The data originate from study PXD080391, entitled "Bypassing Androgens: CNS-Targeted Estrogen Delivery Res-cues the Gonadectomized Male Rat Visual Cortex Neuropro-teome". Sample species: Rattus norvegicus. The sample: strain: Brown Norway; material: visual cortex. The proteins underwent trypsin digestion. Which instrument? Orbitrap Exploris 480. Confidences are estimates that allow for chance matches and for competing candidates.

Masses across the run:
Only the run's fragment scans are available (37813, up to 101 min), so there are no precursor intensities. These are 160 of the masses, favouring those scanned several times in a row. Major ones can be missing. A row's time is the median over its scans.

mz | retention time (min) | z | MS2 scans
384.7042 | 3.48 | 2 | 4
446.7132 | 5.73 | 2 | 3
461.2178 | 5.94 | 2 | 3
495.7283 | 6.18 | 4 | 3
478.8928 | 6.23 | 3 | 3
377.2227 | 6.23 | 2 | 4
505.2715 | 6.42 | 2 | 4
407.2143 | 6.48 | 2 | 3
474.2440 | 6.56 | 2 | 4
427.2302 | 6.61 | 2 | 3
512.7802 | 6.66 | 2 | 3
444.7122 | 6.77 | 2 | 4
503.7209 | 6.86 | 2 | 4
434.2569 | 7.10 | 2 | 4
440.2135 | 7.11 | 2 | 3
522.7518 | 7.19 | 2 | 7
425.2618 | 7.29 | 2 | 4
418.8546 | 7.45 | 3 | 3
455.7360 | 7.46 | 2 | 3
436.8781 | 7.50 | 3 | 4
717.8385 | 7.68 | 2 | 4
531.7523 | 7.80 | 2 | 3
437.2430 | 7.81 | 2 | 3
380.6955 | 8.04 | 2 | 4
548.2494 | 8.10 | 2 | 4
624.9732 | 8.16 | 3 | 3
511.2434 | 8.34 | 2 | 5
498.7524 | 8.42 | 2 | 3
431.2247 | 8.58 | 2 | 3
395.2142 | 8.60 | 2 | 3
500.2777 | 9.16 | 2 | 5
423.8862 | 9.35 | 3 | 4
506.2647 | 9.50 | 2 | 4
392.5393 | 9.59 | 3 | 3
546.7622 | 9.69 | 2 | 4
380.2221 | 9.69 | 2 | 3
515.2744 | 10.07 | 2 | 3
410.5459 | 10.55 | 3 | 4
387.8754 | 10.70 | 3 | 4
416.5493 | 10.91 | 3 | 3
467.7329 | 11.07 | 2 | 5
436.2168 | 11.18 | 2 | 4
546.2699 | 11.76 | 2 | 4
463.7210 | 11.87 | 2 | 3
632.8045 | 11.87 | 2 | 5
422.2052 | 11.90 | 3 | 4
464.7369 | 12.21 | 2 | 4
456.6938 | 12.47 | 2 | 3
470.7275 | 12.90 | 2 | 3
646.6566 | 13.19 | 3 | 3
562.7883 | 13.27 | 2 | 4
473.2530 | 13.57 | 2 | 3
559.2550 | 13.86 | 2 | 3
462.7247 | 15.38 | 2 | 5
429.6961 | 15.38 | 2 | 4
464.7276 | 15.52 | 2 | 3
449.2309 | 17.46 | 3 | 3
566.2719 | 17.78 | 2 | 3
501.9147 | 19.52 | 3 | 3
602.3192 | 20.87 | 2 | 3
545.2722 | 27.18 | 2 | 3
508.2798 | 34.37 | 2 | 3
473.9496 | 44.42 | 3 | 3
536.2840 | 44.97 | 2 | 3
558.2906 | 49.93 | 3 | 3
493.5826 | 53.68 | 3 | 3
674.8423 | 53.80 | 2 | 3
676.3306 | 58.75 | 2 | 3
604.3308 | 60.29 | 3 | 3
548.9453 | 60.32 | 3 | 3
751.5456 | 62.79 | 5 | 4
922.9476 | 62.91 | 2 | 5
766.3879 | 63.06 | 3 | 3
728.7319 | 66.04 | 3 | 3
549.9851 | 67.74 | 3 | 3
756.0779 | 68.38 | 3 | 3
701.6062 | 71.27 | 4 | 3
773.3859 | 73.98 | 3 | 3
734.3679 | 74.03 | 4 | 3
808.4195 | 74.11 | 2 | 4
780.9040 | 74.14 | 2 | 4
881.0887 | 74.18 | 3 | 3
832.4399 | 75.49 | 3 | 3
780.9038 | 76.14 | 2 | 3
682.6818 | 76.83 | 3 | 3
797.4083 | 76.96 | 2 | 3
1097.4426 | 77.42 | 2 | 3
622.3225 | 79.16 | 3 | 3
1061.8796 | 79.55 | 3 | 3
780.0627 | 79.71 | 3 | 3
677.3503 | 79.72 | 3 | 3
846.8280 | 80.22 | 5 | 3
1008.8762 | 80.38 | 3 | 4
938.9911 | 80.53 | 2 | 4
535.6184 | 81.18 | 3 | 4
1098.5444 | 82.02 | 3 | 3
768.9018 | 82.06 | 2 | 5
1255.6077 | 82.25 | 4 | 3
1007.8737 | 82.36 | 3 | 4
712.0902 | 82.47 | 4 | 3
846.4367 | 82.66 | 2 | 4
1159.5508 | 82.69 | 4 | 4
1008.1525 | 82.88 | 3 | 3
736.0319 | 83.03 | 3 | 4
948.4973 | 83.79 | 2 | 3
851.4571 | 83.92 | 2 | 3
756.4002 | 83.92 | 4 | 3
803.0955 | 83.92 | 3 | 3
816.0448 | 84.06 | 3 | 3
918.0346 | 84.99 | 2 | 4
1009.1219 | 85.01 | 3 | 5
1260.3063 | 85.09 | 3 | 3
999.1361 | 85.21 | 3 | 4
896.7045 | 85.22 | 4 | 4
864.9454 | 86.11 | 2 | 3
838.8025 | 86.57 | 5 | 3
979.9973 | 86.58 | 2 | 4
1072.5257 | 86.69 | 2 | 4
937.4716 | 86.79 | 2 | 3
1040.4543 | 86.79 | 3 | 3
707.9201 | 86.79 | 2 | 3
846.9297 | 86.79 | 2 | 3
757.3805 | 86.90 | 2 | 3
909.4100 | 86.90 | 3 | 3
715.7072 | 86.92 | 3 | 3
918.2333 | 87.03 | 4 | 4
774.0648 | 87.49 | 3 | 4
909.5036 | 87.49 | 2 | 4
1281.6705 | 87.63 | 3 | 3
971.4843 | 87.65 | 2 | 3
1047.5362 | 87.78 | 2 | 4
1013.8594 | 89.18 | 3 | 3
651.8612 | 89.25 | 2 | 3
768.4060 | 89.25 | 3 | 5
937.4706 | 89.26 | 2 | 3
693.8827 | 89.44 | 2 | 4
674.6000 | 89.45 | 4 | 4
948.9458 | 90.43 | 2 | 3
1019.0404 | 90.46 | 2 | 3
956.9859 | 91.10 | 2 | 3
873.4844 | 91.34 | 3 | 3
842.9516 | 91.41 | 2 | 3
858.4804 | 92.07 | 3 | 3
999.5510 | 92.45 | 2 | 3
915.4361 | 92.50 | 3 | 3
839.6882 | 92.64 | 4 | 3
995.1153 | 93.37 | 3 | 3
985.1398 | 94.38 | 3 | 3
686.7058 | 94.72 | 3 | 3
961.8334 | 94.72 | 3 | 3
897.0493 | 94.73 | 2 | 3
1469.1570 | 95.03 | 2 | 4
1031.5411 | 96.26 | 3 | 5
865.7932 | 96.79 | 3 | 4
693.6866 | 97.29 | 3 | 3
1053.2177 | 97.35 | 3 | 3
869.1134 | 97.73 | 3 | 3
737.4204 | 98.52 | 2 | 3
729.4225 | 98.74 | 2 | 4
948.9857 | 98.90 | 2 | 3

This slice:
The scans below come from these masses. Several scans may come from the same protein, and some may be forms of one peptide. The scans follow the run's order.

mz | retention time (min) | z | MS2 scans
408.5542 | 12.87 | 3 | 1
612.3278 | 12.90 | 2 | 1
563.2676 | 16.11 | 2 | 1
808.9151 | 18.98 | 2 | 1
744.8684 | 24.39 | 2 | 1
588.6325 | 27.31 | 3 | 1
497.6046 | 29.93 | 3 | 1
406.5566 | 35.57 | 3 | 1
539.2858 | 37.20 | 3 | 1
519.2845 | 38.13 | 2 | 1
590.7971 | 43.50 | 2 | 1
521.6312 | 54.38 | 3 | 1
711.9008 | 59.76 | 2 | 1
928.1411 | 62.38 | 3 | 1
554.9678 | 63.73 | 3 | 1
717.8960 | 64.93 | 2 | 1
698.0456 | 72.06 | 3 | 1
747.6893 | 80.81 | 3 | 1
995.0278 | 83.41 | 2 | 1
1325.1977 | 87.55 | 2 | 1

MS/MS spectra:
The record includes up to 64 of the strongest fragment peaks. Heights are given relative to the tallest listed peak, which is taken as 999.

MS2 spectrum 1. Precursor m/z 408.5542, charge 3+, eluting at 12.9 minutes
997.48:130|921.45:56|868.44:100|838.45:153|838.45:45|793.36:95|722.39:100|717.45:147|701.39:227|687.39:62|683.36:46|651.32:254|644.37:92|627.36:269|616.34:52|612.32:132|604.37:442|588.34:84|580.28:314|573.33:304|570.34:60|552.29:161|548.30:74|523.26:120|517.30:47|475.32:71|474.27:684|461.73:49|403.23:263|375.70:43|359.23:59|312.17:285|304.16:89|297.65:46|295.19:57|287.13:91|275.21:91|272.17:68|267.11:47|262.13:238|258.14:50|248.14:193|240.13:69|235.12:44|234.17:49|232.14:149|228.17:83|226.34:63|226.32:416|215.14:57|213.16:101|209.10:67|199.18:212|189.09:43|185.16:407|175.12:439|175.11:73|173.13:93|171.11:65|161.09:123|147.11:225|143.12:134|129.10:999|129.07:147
Interpreted peaks:
129.07 b2
175.12 y1
240.13 b3-NH3
262.13 b5^2
287.13 y2-NH3
304.16 y2
375.70 b8^2
403.23 y3
474.27 y4
523.26 b5
548.30 y10^2
552.29 a6
573.33 y5
580.28 b6
644.37 y6
651.32 b7
701.39 y7
838.45 y8
Potential peptides:
* GAKEHGAVAVER - high, 99%
Source protein: NSFL1 cofactor p47 (Nsfl1c, O35987)

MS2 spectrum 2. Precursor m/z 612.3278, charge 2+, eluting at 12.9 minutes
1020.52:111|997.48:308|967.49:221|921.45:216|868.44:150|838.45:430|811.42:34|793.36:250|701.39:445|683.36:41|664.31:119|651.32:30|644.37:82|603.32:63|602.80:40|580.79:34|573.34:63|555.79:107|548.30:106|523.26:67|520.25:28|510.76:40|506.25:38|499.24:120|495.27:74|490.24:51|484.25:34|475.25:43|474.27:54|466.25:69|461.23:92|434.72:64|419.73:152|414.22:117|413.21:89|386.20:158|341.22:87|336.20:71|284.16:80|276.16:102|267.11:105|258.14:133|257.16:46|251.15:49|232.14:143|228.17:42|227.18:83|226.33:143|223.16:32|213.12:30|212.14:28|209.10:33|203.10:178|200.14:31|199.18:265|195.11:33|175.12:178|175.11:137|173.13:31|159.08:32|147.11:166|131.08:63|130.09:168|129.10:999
The same neutral mass as scan 1, in a different charge state and at about the same time. Recurring here: scan 1's b7, y1, y4, y5, y6, y7, y8 and y10^2.
Interpreted peaks:
175.12 y1
257.16 b3
341.22 int AVAV
386.20 b4
419.73 y8^2
474.27 y4
475.25 y9-H2O^2
484.25 y9^2
495.27 a5
523.26 b5
548.30 y10^2
573.34 y5
603.32 p-H2O^2
644.37 y6
651.32 b7
701.39 y7
838.45 y8
967.49 y9
Potential peptides:
* GAKEHGAVAVER - high, 99%
Source protein: NSFL1 cofactor p47 (Nsfl1c, O35987)
Looks chimeric with: TTVKESATEEK [z=2] - y1 147.11, b2 203.10, y2 276.16, y4 506.25, y6 664.31, y7 793.36, y8 921.45, y9 1020.52

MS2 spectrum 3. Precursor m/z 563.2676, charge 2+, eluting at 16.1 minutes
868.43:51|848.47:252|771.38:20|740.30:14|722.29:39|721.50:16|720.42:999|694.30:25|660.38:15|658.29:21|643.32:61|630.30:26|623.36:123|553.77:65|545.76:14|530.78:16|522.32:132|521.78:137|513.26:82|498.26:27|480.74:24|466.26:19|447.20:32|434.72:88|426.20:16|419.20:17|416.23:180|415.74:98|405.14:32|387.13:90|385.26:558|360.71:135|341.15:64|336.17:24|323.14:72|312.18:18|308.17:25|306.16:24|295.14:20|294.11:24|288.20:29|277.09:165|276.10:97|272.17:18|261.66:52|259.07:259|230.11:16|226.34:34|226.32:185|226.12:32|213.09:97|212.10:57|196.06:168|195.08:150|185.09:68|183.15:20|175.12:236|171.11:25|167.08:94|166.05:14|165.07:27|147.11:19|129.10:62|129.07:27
Interpreted peaks:
129.07 b2
175.12 y1
230.11 a3
272.17 y2
426.20 y8-NH3^2
434.72 y8^2
643.32 y6
771.38 y7
868.43 y8
Potential peptides:
* AGEPQGEGQPR - fairly high, 90%
Source protein: Proline-rich transmembrane protein 3 (Prrt3, D3ZWQ0)

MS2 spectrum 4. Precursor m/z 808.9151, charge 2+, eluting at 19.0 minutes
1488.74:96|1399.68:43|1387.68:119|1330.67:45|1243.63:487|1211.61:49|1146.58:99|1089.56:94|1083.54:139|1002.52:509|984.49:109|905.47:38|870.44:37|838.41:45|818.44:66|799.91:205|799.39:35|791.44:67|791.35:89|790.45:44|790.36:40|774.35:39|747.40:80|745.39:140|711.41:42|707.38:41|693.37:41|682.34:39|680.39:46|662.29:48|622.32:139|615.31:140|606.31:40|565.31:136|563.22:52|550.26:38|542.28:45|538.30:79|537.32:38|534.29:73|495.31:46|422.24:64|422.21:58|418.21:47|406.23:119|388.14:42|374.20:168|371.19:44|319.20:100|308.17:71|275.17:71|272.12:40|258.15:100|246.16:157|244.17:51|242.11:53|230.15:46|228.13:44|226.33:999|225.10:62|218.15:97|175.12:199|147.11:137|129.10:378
Interpreted peaks:
129.10 y1-H2O
147.11 y1
218.15 y2
228.13 int VQ
230.15 b2
242.11 int GSP
272.12 int SPS
319.20 y3
374.20 b4
406.23 y4
534.29 y5
542.28 b13^2
606.31 b14^2
615.31 b7
622.32 y14^2
747.40 y8
799.39 b9
799.91 p-H2O^2
818.44 y9
870.44 b10
905.47 y10
984.49 b12
1002.52 y11
1083.54 b13
1089.56 y12
1146.58 y13
1211.61 b14
1243.63 y14
1330.67 y15
1387.68 y16
1399.68 b16
1488.74 y17
Potential peptides:
* KTGSPGSPSAGGVQSTAK - high, 99%
Source protein: Cytoplasmic dynein 1 light intermediate chain 2 (Dync1li2, Q62698)

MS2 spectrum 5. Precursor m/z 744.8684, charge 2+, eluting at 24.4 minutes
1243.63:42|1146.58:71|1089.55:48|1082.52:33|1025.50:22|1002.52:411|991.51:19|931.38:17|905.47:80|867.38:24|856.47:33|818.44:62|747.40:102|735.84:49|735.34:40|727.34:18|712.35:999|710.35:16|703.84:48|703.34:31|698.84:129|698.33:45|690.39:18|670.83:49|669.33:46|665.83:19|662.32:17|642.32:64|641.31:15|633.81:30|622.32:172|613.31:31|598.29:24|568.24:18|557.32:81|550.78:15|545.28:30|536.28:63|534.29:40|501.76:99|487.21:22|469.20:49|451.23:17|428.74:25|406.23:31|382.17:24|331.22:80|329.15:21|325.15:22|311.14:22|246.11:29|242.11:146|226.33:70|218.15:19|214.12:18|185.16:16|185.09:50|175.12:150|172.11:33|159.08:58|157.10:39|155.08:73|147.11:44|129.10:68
Against scan 4, the neutral mass is about 128.09 Da lighter. Recurring here: scan 4's y8, y9, y10, y11, y12, y13, y14 and y14^2. Shifted by that mass: scan 4's b4 to 246.11 (b3 here), b7 to 487.21 (b6 here).
Interpreted peaks:
129.10 y1-H2O
147.11 y1
159.08 b2
214.12 int GGV
218.15 y2
242.11 int GSP
246.11 b3
325.15 b4-H2O
329.15 int SPGS
382.17 b5-H2O
406.23 y4
469.20 b6-H2O
487.21 b6
501.76 y11^2
534.29 y5
536.28 y12-H2O^2
545.28 y12^2
613.31 y14-H2O^2
622.32 y14^2
665.83 y15^2
747.40 y8
818.44 y9
905.47 y10
1002.52 y11
1089.55 y12
1146.58 y13
1243.63 y14
Potential peptides:
* TGSPGSPSAGGVQSTAK - high, 99%
Source protein: Cytoplasmic dynein 1 light intermediate chain 2 (Dync1li2, Q62698)

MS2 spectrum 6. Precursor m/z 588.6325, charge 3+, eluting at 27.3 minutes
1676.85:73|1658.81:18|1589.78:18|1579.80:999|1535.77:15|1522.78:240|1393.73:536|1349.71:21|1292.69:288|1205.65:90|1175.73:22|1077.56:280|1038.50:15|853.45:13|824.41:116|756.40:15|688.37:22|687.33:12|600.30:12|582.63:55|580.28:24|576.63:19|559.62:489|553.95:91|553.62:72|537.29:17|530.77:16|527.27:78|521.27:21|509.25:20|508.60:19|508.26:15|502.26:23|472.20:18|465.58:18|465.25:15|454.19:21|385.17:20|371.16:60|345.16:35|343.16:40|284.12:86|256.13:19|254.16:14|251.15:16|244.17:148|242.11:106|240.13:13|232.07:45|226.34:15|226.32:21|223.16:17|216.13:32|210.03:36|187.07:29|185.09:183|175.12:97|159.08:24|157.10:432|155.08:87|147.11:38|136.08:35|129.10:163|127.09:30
Interpreted peaks:
127.09 int PG-CO
136.08 imm(Y)
155.08 int PG
157.10 a2
159.08 int GE-CO
175.12 y1
185.09 b2
187.07 int GE
216.13 int SK
242.11 b3
254.16 int PR
284.12 int PGE
343.16 a4
371.16 b4
385.17 int PGET
454.19 b5-H2O
472.20 b5
508.26 y14^3
508.60 y14^3 isotope
509.25 y5
527.27 y15^3
530.77 y10-NH3^2
559.62 y16^3
580.28 y6
582.63 p-H2O^3
600.30 int PGETSK
687.33 b7
688.37 y13-H2O^2
824.41 y8
1077.56 y10
1205.65 y11
1292.69 y12
1393.73 y13
1522.78 y14
1579.80 y15
1589.78 b16
1676.85 y16
Potential peptides:
* SPGETSKPRPFAGGGYR - high, 99%
Source protein: NSFL1 cofactor p47 (Nsfl1c, O35987)

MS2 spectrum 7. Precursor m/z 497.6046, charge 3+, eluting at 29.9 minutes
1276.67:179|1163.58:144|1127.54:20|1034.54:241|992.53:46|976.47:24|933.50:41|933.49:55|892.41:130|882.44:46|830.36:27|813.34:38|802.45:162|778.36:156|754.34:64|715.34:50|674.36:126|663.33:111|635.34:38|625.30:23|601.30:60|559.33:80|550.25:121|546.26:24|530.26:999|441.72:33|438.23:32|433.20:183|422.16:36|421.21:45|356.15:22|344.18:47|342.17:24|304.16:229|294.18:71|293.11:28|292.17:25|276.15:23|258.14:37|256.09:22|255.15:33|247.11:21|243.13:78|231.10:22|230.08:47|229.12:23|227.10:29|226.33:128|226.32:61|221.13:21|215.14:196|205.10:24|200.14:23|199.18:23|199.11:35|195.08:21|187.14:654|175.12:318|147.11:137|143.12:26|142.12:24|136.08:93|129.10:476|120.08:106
Interpreted peaks:
175.12 y1
187.14 a2
215.14 b2
344.18 int IET
559.33 y4
674.36 y5
802.45 y6
933.50 y7
1034.54 y8
1163.58 y9
1276.67 y10
Potential peptides:
* TIIETMKDQQKR - high, 99%
Source protein: SH3 domain-containing kinase-binding protein 1 (Sh3kbp1, Q925Q9)

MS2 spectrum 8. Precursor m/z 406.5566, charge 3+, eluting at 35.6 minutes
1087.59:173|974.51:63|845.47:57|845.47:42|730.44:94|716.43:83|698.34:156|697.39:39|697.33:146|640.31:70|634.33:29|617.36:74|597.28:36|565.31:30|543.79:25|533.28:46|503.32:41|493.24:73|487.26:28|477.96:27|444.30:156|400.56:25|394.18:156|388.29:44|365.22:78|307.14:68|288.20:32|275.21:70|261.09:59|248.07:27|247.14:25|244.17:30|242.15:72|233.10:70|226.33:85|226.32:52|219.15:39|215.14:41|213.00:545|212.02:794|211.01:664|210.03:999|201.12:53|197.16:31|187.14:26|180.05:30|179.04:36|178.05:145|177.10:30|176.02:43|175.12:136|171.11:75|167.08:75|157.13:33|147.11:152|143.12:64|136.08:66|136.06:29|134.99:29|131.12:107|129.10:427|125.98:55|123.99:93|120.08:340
Interpreted peaks:
129.10 y1-H2O
147.11 y1
242.15 b2
275.21 y2
388.29 y3
503.32 y4
617.36 y5
697.33 b6-H2O
716.43 y6
845.47 y7
Potential peptides:
* LQMEVNDIKK - fairly high, 90%
Source protein: SH3 domain-containing kinase-binding protein 1 (Sh3kbp1, Q925Q9)

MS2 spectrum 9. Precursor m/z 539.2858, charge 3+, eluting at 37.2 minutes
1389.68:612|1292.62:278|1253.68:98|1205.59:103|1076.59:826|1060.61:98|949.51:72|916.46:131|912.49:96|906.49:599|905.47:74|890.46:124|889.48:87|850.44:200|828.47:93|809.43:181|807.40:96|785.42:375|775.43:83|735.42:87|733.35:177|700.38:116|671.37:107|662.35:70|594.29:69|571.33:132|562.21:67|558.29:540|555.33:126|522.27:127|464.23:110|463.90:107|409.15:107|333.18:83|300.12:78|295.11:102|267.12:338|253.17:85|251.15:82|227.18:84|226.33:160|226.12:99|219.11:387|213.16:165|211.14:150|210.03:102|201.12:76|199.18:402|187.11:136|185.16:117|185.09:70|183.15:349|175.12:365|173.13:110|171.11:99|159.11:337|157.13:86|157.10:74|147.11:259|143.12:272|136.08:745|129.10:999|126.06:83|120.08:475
Interpreted peaks:
120.08 imm(F)
129.10 y1-H2O
147.11 y1
199.18 a2
227.18 b2
463.90 y12^3
464.23 y12^3 isotope
571.33 y5
594.29 y10-H2O^2
700.38 y6
828.47 y7
1205.59 y10
1292.62 y11
1389.68 y12
Potential peptides:
* LLPSDFDKEGNRPK - high, 99%
Source protein: SH3 domain-containing kinase-binding protein 1 (Sh3kbp1, Q925Q9)

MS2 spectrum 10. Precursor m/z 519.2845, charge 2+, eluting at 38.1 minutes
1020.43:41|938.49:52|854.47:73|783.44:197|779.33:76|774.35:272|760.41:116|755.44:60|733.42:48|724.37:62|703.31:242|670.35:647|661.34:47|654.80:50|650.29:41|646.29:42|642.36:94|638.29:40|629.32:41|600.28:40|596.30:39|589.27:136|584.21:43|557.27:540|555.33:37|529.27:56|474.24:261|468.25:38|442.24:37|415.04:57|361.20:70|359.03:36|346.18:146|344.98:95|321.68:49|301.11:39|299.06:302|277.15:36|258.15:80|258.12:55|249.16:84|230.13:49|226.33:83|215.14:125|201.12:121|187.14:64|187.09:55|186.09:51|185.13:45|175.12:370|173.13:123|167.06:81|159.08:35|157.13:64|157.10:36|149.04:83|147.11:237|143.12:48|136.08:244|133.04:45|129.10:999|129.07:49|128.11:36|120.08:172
Interpreted peaks:
120.08 imm(F)
129.10 y1-H2O
147.11 y1
173.13 a2
201.12 b2
468.25 y4
596.30 y5
724.37 y6
938.49 y8
Potential peptides:
* VTLQQSFSK - fairly high, 90%
Source protein: Disco-interacting protein 2 homolog B (Dip2b, A0ABK0M0J6)

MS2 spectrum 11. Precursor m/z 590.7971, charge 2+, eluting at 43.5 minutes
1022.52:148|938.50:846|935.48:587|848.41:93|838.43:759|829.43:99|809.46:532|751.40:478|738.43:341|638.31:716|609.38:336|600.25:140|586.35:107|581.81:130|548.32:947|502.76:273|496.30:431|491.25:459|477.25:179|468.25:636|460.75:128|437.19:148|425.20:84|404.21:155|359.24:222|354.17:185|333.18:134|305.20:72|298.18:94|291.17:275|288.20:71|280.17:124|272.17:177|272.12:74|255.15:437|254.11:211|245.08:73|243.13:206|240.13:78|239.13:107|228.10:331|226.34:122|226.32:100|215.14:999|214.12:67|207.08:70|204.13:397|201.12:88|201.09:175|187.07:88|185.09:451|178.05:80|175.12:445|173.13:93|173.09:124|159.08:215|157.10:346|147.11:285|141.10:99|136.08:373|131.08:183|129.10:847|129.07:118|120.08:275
Interpreted peaks:
120.08 imm(F)
129.10 y1-H2O
131.08 a2
147.11 y1
159.08 b2
204.13 y2
228.10 b3-H2O
254.11 int SSP-H2O
272.12 int SSP
280.17 int PSL-H2O
298.18 int PSL
333.18 y3
404.21 y4
468.25 y9^2
491.25 y5
502.76 y10-H2O^2
638.31 y6
751.40 y7
838.43 y8
848.41 b9
935.48 y9
1022.52 y10
Potential peptides:
* ASSPSLFSAEGK - high, 99%
Source protein: SH3 domain-containing kinase-binding protein 1 (Sh3kbp1, Q925Q9)

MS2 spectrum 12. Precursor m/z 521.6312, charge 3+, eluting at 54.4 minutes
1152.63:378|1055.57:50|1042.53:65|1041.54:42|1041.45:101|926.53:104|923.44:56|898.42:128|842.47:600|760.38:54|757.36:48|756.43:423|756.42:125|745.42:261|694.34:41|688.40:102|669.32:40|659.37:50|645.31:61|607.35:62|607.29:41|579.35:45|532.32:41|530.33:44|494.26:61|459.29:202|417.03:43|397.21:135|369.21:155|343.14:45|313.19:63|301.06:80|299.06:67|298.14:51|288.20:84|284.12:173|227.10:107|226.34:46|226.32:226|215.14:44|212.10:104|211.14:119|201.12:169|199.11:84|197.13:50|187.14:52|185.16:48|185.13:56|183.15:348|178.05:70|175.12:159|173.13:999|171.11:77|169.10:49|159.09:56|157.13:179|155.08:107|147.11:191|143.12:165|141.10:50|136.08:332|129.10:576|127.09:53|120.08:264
Interpreted peaks:
129.10 y1-H2O
147.11 y1
173.13 a2
201.12 b2
284.12 int PEG
298.14 int PAE
313.19 int PSK
397.21 int LPEG
459.29 y4
494.26 int PLPEG
607.35 int PLPEGL
659.37 y6
756.42 y7
926.53 y9
1055.57 y10
1152.63 y11
Potential peptides:
* SLPLPEGLPAEPSKK - high, 98%
Source protein: Proline-rich transmembrane protein 3 (Prrt3, D3ZWQ0)
Looks chimeric with: ALSDHHVYLEGTLLKPNMVTPGHAC(cam)TQK [z=6] - b2 185.13, y5 607.29, b7 760.38, y8 898.42, b8 923.44

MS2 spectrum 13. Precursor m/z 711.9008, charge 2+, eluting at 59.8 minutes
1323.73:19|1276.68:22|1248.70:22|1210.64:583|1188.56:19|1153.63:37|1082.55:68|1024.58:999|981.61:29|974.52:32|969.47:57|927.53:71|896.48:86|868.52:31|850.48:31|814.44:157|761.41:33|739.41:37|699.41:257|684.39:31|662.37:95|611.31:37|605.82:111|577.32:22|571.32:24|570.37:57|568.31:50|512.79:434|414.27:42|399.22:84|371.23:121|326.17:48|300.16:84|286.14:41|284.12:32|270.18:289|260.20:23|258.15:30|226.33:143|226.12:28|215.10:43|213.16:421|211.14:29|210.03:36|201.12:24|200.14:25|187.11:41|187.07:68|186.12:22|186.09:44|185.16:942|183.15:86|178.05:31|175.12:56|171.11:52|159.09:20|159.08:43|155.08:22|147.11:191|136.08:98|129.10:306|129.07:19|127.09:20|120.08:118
Interpreted peaks: no assignments
Potential peptides: unknown

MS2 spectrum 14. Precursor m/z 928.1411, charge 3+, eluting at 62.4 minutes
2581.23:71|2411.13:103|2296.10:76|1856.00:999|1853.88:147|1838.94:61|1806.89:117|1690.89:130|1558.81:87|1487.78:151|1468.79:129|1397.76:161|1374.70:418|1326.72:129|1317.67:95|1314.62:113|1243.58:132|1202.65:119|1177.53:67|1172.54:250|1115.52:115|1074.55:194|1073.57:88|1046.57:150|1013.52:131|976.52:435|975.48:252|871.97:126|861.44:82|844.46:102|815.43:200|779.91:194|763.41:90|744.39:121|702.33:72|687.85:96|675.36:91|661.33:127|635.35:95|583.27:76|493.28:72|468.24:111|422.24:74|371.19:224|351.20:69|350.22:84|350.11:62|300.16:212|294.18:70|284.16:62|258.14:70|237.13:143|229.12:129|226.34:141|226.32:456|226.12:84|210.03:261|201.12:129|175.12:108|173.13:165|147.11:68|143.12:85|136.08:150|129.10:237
Interpreted peaks:
129.10 y1-H2O
147.11 y1
284.16 b3-H2O
294.18 int PPV
351.20 int PPVG
422.24 int PPVGA
468.24 y4
493.28 int PPVGAA
583.27 y5
635.35 b12^2
675.36 int PQHVVN
763.41 b7
844.46 b8-H2O
976.52 b9
1073.57 b10
1115.52 y11
1172.54 y12
1243.58 y13
1314.62 y14
1326.72 b13
1397.76 b14
1468.79 b15
1806.89 y20
1838.94 b20-NH3
Potential peptides:
* TSLPQHVVNPPVGAAAAGTSGSSLDSFSK - fairly high, 90%
Source protein: Proline-rich transmembrane protein 3 (Prrt3, D3ZWQ0)

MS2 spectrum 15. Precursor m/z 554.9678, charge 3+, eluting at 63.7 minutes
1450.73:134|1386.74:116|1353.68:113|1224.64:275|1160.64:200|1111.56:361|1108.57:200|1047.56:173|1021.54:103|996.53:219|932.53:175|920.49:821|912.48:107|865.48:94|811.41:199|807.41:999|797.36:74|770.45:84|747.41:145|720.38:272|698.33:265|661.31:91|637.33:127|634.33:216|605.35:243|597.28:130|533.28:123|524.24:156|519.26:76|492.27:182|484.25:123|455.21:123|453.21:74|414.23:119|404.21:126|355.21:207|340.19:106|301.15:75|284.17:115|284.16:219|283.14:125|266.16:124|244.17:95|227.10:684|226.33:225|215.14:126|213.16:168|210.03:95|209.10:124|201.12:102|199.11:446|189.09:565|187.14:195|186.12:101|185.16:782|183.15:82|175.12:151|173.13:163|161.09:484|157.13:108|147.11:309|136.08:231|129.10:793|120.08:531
Interpreted peaks:
129.10 y1-H2O
147.11 y1
244.17 y2
597.28 b11^2
Potential peptides:
* KPSHKSC(cam)EAAPLLPK - low, 55%
* anything else - low, 45%
Source protein: Immunity-related GTPase family M protein (Irgm, Q6AYC2), if the peptide is right

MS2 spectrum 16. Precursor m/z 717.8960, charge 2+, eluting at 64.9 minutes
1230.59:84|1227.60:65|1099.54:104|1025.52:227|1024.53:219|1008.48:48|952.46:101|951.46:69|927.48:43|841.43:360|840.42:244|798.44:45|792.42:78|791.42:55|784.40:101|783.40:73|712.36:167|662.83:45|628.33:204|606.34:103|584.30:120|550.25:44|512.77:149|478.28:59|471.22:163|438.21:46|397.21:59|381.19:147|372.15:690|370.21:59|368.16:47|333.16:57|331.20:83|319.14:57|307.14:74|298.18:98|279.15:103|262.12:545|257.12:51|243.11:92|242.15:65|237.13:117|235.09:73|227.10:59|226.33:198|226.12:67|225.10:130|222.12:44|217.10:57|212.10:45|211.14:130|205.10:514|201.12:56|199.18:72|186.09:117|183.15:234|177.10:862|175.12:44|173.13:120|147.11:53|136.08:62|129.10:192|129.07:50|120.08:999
Against scan 12, the neutral mass is about 128.09 Da lighter. Recurring here: that scan's b2 and y1. Shifted by that mass: that scan's y4 to 331.20 (y3 here), y7 to 628.33 (y6 here), y9 to 798.44 (y8 here), y10 to 927.48 (y9 here), y11 to 1024.53 (y10 here).
Interpreted peaks:
129.10 y1-H2O
147.11 y1
173.13 a2
201.12 b2
298.18 b3
331.20 y3
512.77 y10^2
628.33 y6
798.44 y8
927.48 y9
1024.53 y10
Potential peptides:
* SLPLPEGLPAEPSK - fairly high, 90%
Source protein: Proline-rich transmembrane protein 3 (Prrt3, D3ZWQ0)
Looks chimeric with: GFGFGQGAGALVHSE [z=2] - b2 205.10, y2 235.09, b3 262.12, y3 372.15, y4 471.22, y5 584.30, y7 712.36, y8 783.40, y9 840.42

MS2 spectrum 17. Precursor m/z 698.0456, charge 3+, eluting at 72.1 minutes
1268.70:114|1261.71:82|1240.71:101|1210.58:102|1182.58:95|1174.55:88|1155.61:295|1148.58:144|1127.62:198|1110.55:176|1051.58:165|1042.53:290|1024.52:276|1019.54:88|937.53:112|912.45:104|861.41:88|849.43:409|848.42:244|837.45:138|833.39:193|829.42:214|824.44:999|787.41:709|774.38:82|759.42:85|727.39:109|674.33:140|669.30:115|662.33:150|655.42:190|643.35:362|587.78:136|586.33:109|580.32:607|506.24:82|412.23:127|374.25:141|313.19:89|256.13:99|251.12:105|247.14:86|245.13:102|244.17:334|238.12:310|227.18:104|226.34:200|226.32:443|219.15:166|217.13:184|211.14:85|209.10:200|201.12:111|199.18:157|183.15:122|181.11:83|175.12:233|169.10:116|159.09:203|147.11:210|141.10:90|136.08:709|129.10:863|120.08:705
Interpreted peaks:
120.08 imm(F)
129.10 y1-H2O
147.11 y1
201.12 y2-NH3
238.12 int PAS-H2O
256.13 int PAS
412.23 y4
580.32 y6
674.33 b6
727.39 y7
759.42 a7
787.41 b7
824.44 y8
937.53 y9
1024.52 b10-H2O
1042.53 b10
1127.62 a11
1155.61 b11
1240.71 a12
1268.70 b12
Potential peptides:
* SRPEGFLPASLLPFPAHGAK - fairly high, 90%
Source protein: SH3 domain-containing kinase-binding protein 1 (Sh3kbp1, Q925Q9)

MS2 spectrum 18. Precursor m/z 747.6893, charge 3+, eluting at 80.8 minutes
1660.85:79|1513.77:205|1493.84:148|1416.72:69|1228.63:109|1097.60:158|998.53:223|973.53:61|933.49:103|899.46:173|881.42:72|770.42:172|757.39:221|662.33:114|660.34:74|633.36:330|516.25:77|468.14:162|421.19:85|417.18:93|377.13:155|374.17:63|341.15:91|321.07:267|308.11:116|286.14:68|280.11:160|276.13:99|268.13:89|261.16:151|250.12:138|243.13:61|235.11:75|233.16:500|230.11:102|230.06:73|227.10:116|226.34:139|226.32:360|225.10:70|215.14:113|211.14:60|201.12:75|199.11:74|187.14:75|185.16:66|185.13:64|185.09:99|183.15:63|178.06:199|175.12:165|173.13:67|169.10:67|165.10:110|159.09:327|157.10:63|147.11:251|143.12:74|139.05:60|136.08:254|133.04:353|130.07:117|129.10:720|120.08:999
Interpreted peaks:
120.08 imm(F)
129.10 y1-H2O
133.04 imm(C(cam))
147.11 y1
233.16 a2
261.16 b2
268.13 int PST-H2O
286.14 int PST
374.17 int PEF
417.18 int PSTM
421.19 b3
468.14 int FC(cam)C(cam)
516.25 int PSTMV
633.36 y5
757.39 y13^2
770.42 y6
899.46 y7
998.53 y8
1097.60 y9
1228.63 y10
1416.72 y12
1513.77 y13
1660.85 y14
Potential peptides:
* LFC(cam)C(cam)FPSTMVVEHPEFLK - high, 99%
Source protein: a variant or close relative of Gelsolin (Gsn, Q68FP1)

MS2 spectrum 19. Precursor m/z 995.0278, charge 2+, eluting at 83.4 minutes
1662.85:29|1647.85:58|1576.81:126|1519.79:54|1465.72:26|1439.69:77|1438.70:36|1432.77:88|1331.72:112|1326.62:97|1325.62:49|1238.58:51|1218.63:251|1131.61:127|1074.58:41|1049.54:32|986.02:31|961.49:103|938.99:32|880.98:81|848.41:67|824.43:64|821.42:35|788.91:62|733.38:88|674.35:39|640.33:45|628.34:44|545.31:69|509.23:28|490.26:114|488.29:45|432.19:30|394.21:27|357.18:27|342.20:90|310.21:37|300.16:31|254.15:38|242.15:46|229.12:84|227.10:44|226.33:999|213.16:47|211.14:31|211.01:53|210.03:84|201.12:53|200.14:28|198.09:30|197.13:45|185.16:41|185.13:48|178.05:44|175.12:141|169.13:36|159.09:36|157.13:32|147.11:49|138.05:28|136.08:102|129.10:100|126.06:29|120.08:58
Interpreted peaks:
175.12 y1
201.12 a2
229.12 b2
242.15 int LAG
300.16 int DLA
342.20 b3
357.18 int DLAG
490.26 y4
640.33 b7-H2O
733.38 y6
788.91 y15^2
824.43 y16^2
848.41 y7
880.98 y17^2
961.49 y8
986.02 p-H2O^2
1074.58 y9
1131.61 y10
1218.63 y11
1331.72 y12
1432.77 y13
1519.79 y14
1576.81 y15
1647.85 y16
Potential peptides:
* IDLAGSTLSGILDKDLSDR - high, 99%
Source protein: SH3 domain-containing kinase-binding protein 1 (Sh3kbp1, Q925Q9)

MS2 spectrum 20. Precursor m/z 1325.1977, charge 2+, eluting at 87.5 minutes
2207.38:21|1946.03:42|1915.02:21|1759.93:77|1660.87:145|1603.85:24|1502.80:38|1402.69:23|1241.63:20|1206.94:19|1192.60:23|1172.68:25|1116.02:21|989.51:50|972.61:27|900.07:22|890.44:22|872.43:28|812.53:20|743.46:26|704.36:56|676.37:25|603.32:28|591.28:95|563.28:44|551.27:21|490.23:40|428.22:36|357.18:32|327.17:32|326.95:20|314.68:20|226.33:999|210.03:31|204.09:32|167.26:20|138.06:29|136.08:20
Interpreted peaks:
136.08 imm(Y)
327.17 int PSAA
357.18 b4
428.22 b5
490.23 int PSAAY
563.28 a6
591.28 b6
603.32 int PSAAYL
676.37 a7
704.36 b7
743.46 y7
872.43 b8-H2O
890.44 b8
972.61 y9
989.51 b9
1172.68 y11
1502.80 y15
1603.85 y16
1660.87 y17
1759.93 y18
1946.03 y19
Potential peptides:
* TPSAAYLWVGTGASDAEKTGALELLK - fairly high, 90%
Source protein: Gelsolin (Gsn, Q68FP1)

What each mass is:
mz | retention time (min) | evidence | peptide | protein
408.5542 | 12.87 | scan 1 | GAKEHGAVAVER | Nsfl1c
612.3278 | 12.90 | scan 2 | GAKEHGAVAVER | Nsfl1c
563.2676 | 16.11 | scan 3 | AGEPQGEGQPR | Prrt3
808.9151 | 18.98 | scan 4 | KTGSPGSPSAGGVQSTAK | Dync1li2
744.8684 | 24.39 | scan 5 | TGSPGSPSAGGVQSTAK | Dync1li2
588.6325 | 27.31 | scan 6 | SPGETSKPRPFAGGGYR | Nsfl1c
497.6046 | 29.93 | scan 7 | TIIETMKDQQKR | Sh3kbp1
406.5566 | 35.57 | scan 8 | LQMEVNDIKK | Sh3kbp1
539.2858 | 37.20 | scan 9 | LLPSDFDKEGNRPK | Sh3kbp1
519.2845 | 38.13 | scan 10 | VTLQQSFSK | Dip2b
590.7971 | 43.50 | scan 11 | ASSPSLFSAEGK | Sh3kbp1
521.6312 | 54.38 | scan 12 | SLPLPEGLPAEPSKK | Prrt3
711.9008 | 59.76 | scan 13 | not assigned | -
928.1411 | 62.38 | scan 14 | TSLPQHVVNPPVGAAAAGTSGSSLDSFSK | Prrt3
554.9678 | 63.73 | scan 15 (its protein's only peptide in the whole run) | KPSHKSC(cam)EAAPLLPK (uncertain) | Irgm, if the peptide is right (rests on one peptide)
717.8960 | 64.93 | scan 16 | SLPLPEGLPAEPSK | Prrt3
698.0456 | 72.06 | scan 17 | SRPEGFLPASLLPFPAHGAK | Sh3kbp1
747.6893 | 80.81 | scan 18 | LFC(cam)C(cam)FPSTMVVEHPEFLK | a variant or close relative of Gsn
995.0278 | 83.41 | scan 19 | IDLAGSTLSGILDKDLSDR | Sh3kbp1
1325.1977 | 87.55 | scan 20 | TPSAAYLWVGTGASDAEKTGALELLK | Gsn

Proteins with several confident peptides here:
- Scans 1, 2 and 6: 2 peptides of NSFL1 cofactor p47 (Nsfl1c, O35987). These scans cover residues 125-136 and 140-156 of its 370 residues.
- Scans 3, 12, 14 and 16: 4 peptides of Proline-rich transmembrane protein 3 (Prrt3, D3ZWQ0). These scans cover residues 272-286, 878-906 and 952-962 of its 978 residues.
- Scans 4 and 5: 2 peptides of Cytoplasmic dynein 1 light intermediate chain 2 (Dync1li2, Q62698). These scans cover residues 426-443 of its 497 residues.
- Scans 7, 8, 9, 11, 17 and 19: 6 peptides of SH3 domain-containing kinase-binding protein 1 (Sh3kbp1, Q925Q9). These scans cover residues 173-192, 369-382, 483-501, 629-640, 665-676 and 695-704 of its 709 residues.
- Scans 18 and 20: 2 peptides of Gelsolin (Gsn, Q68FP1) or of its close relatives.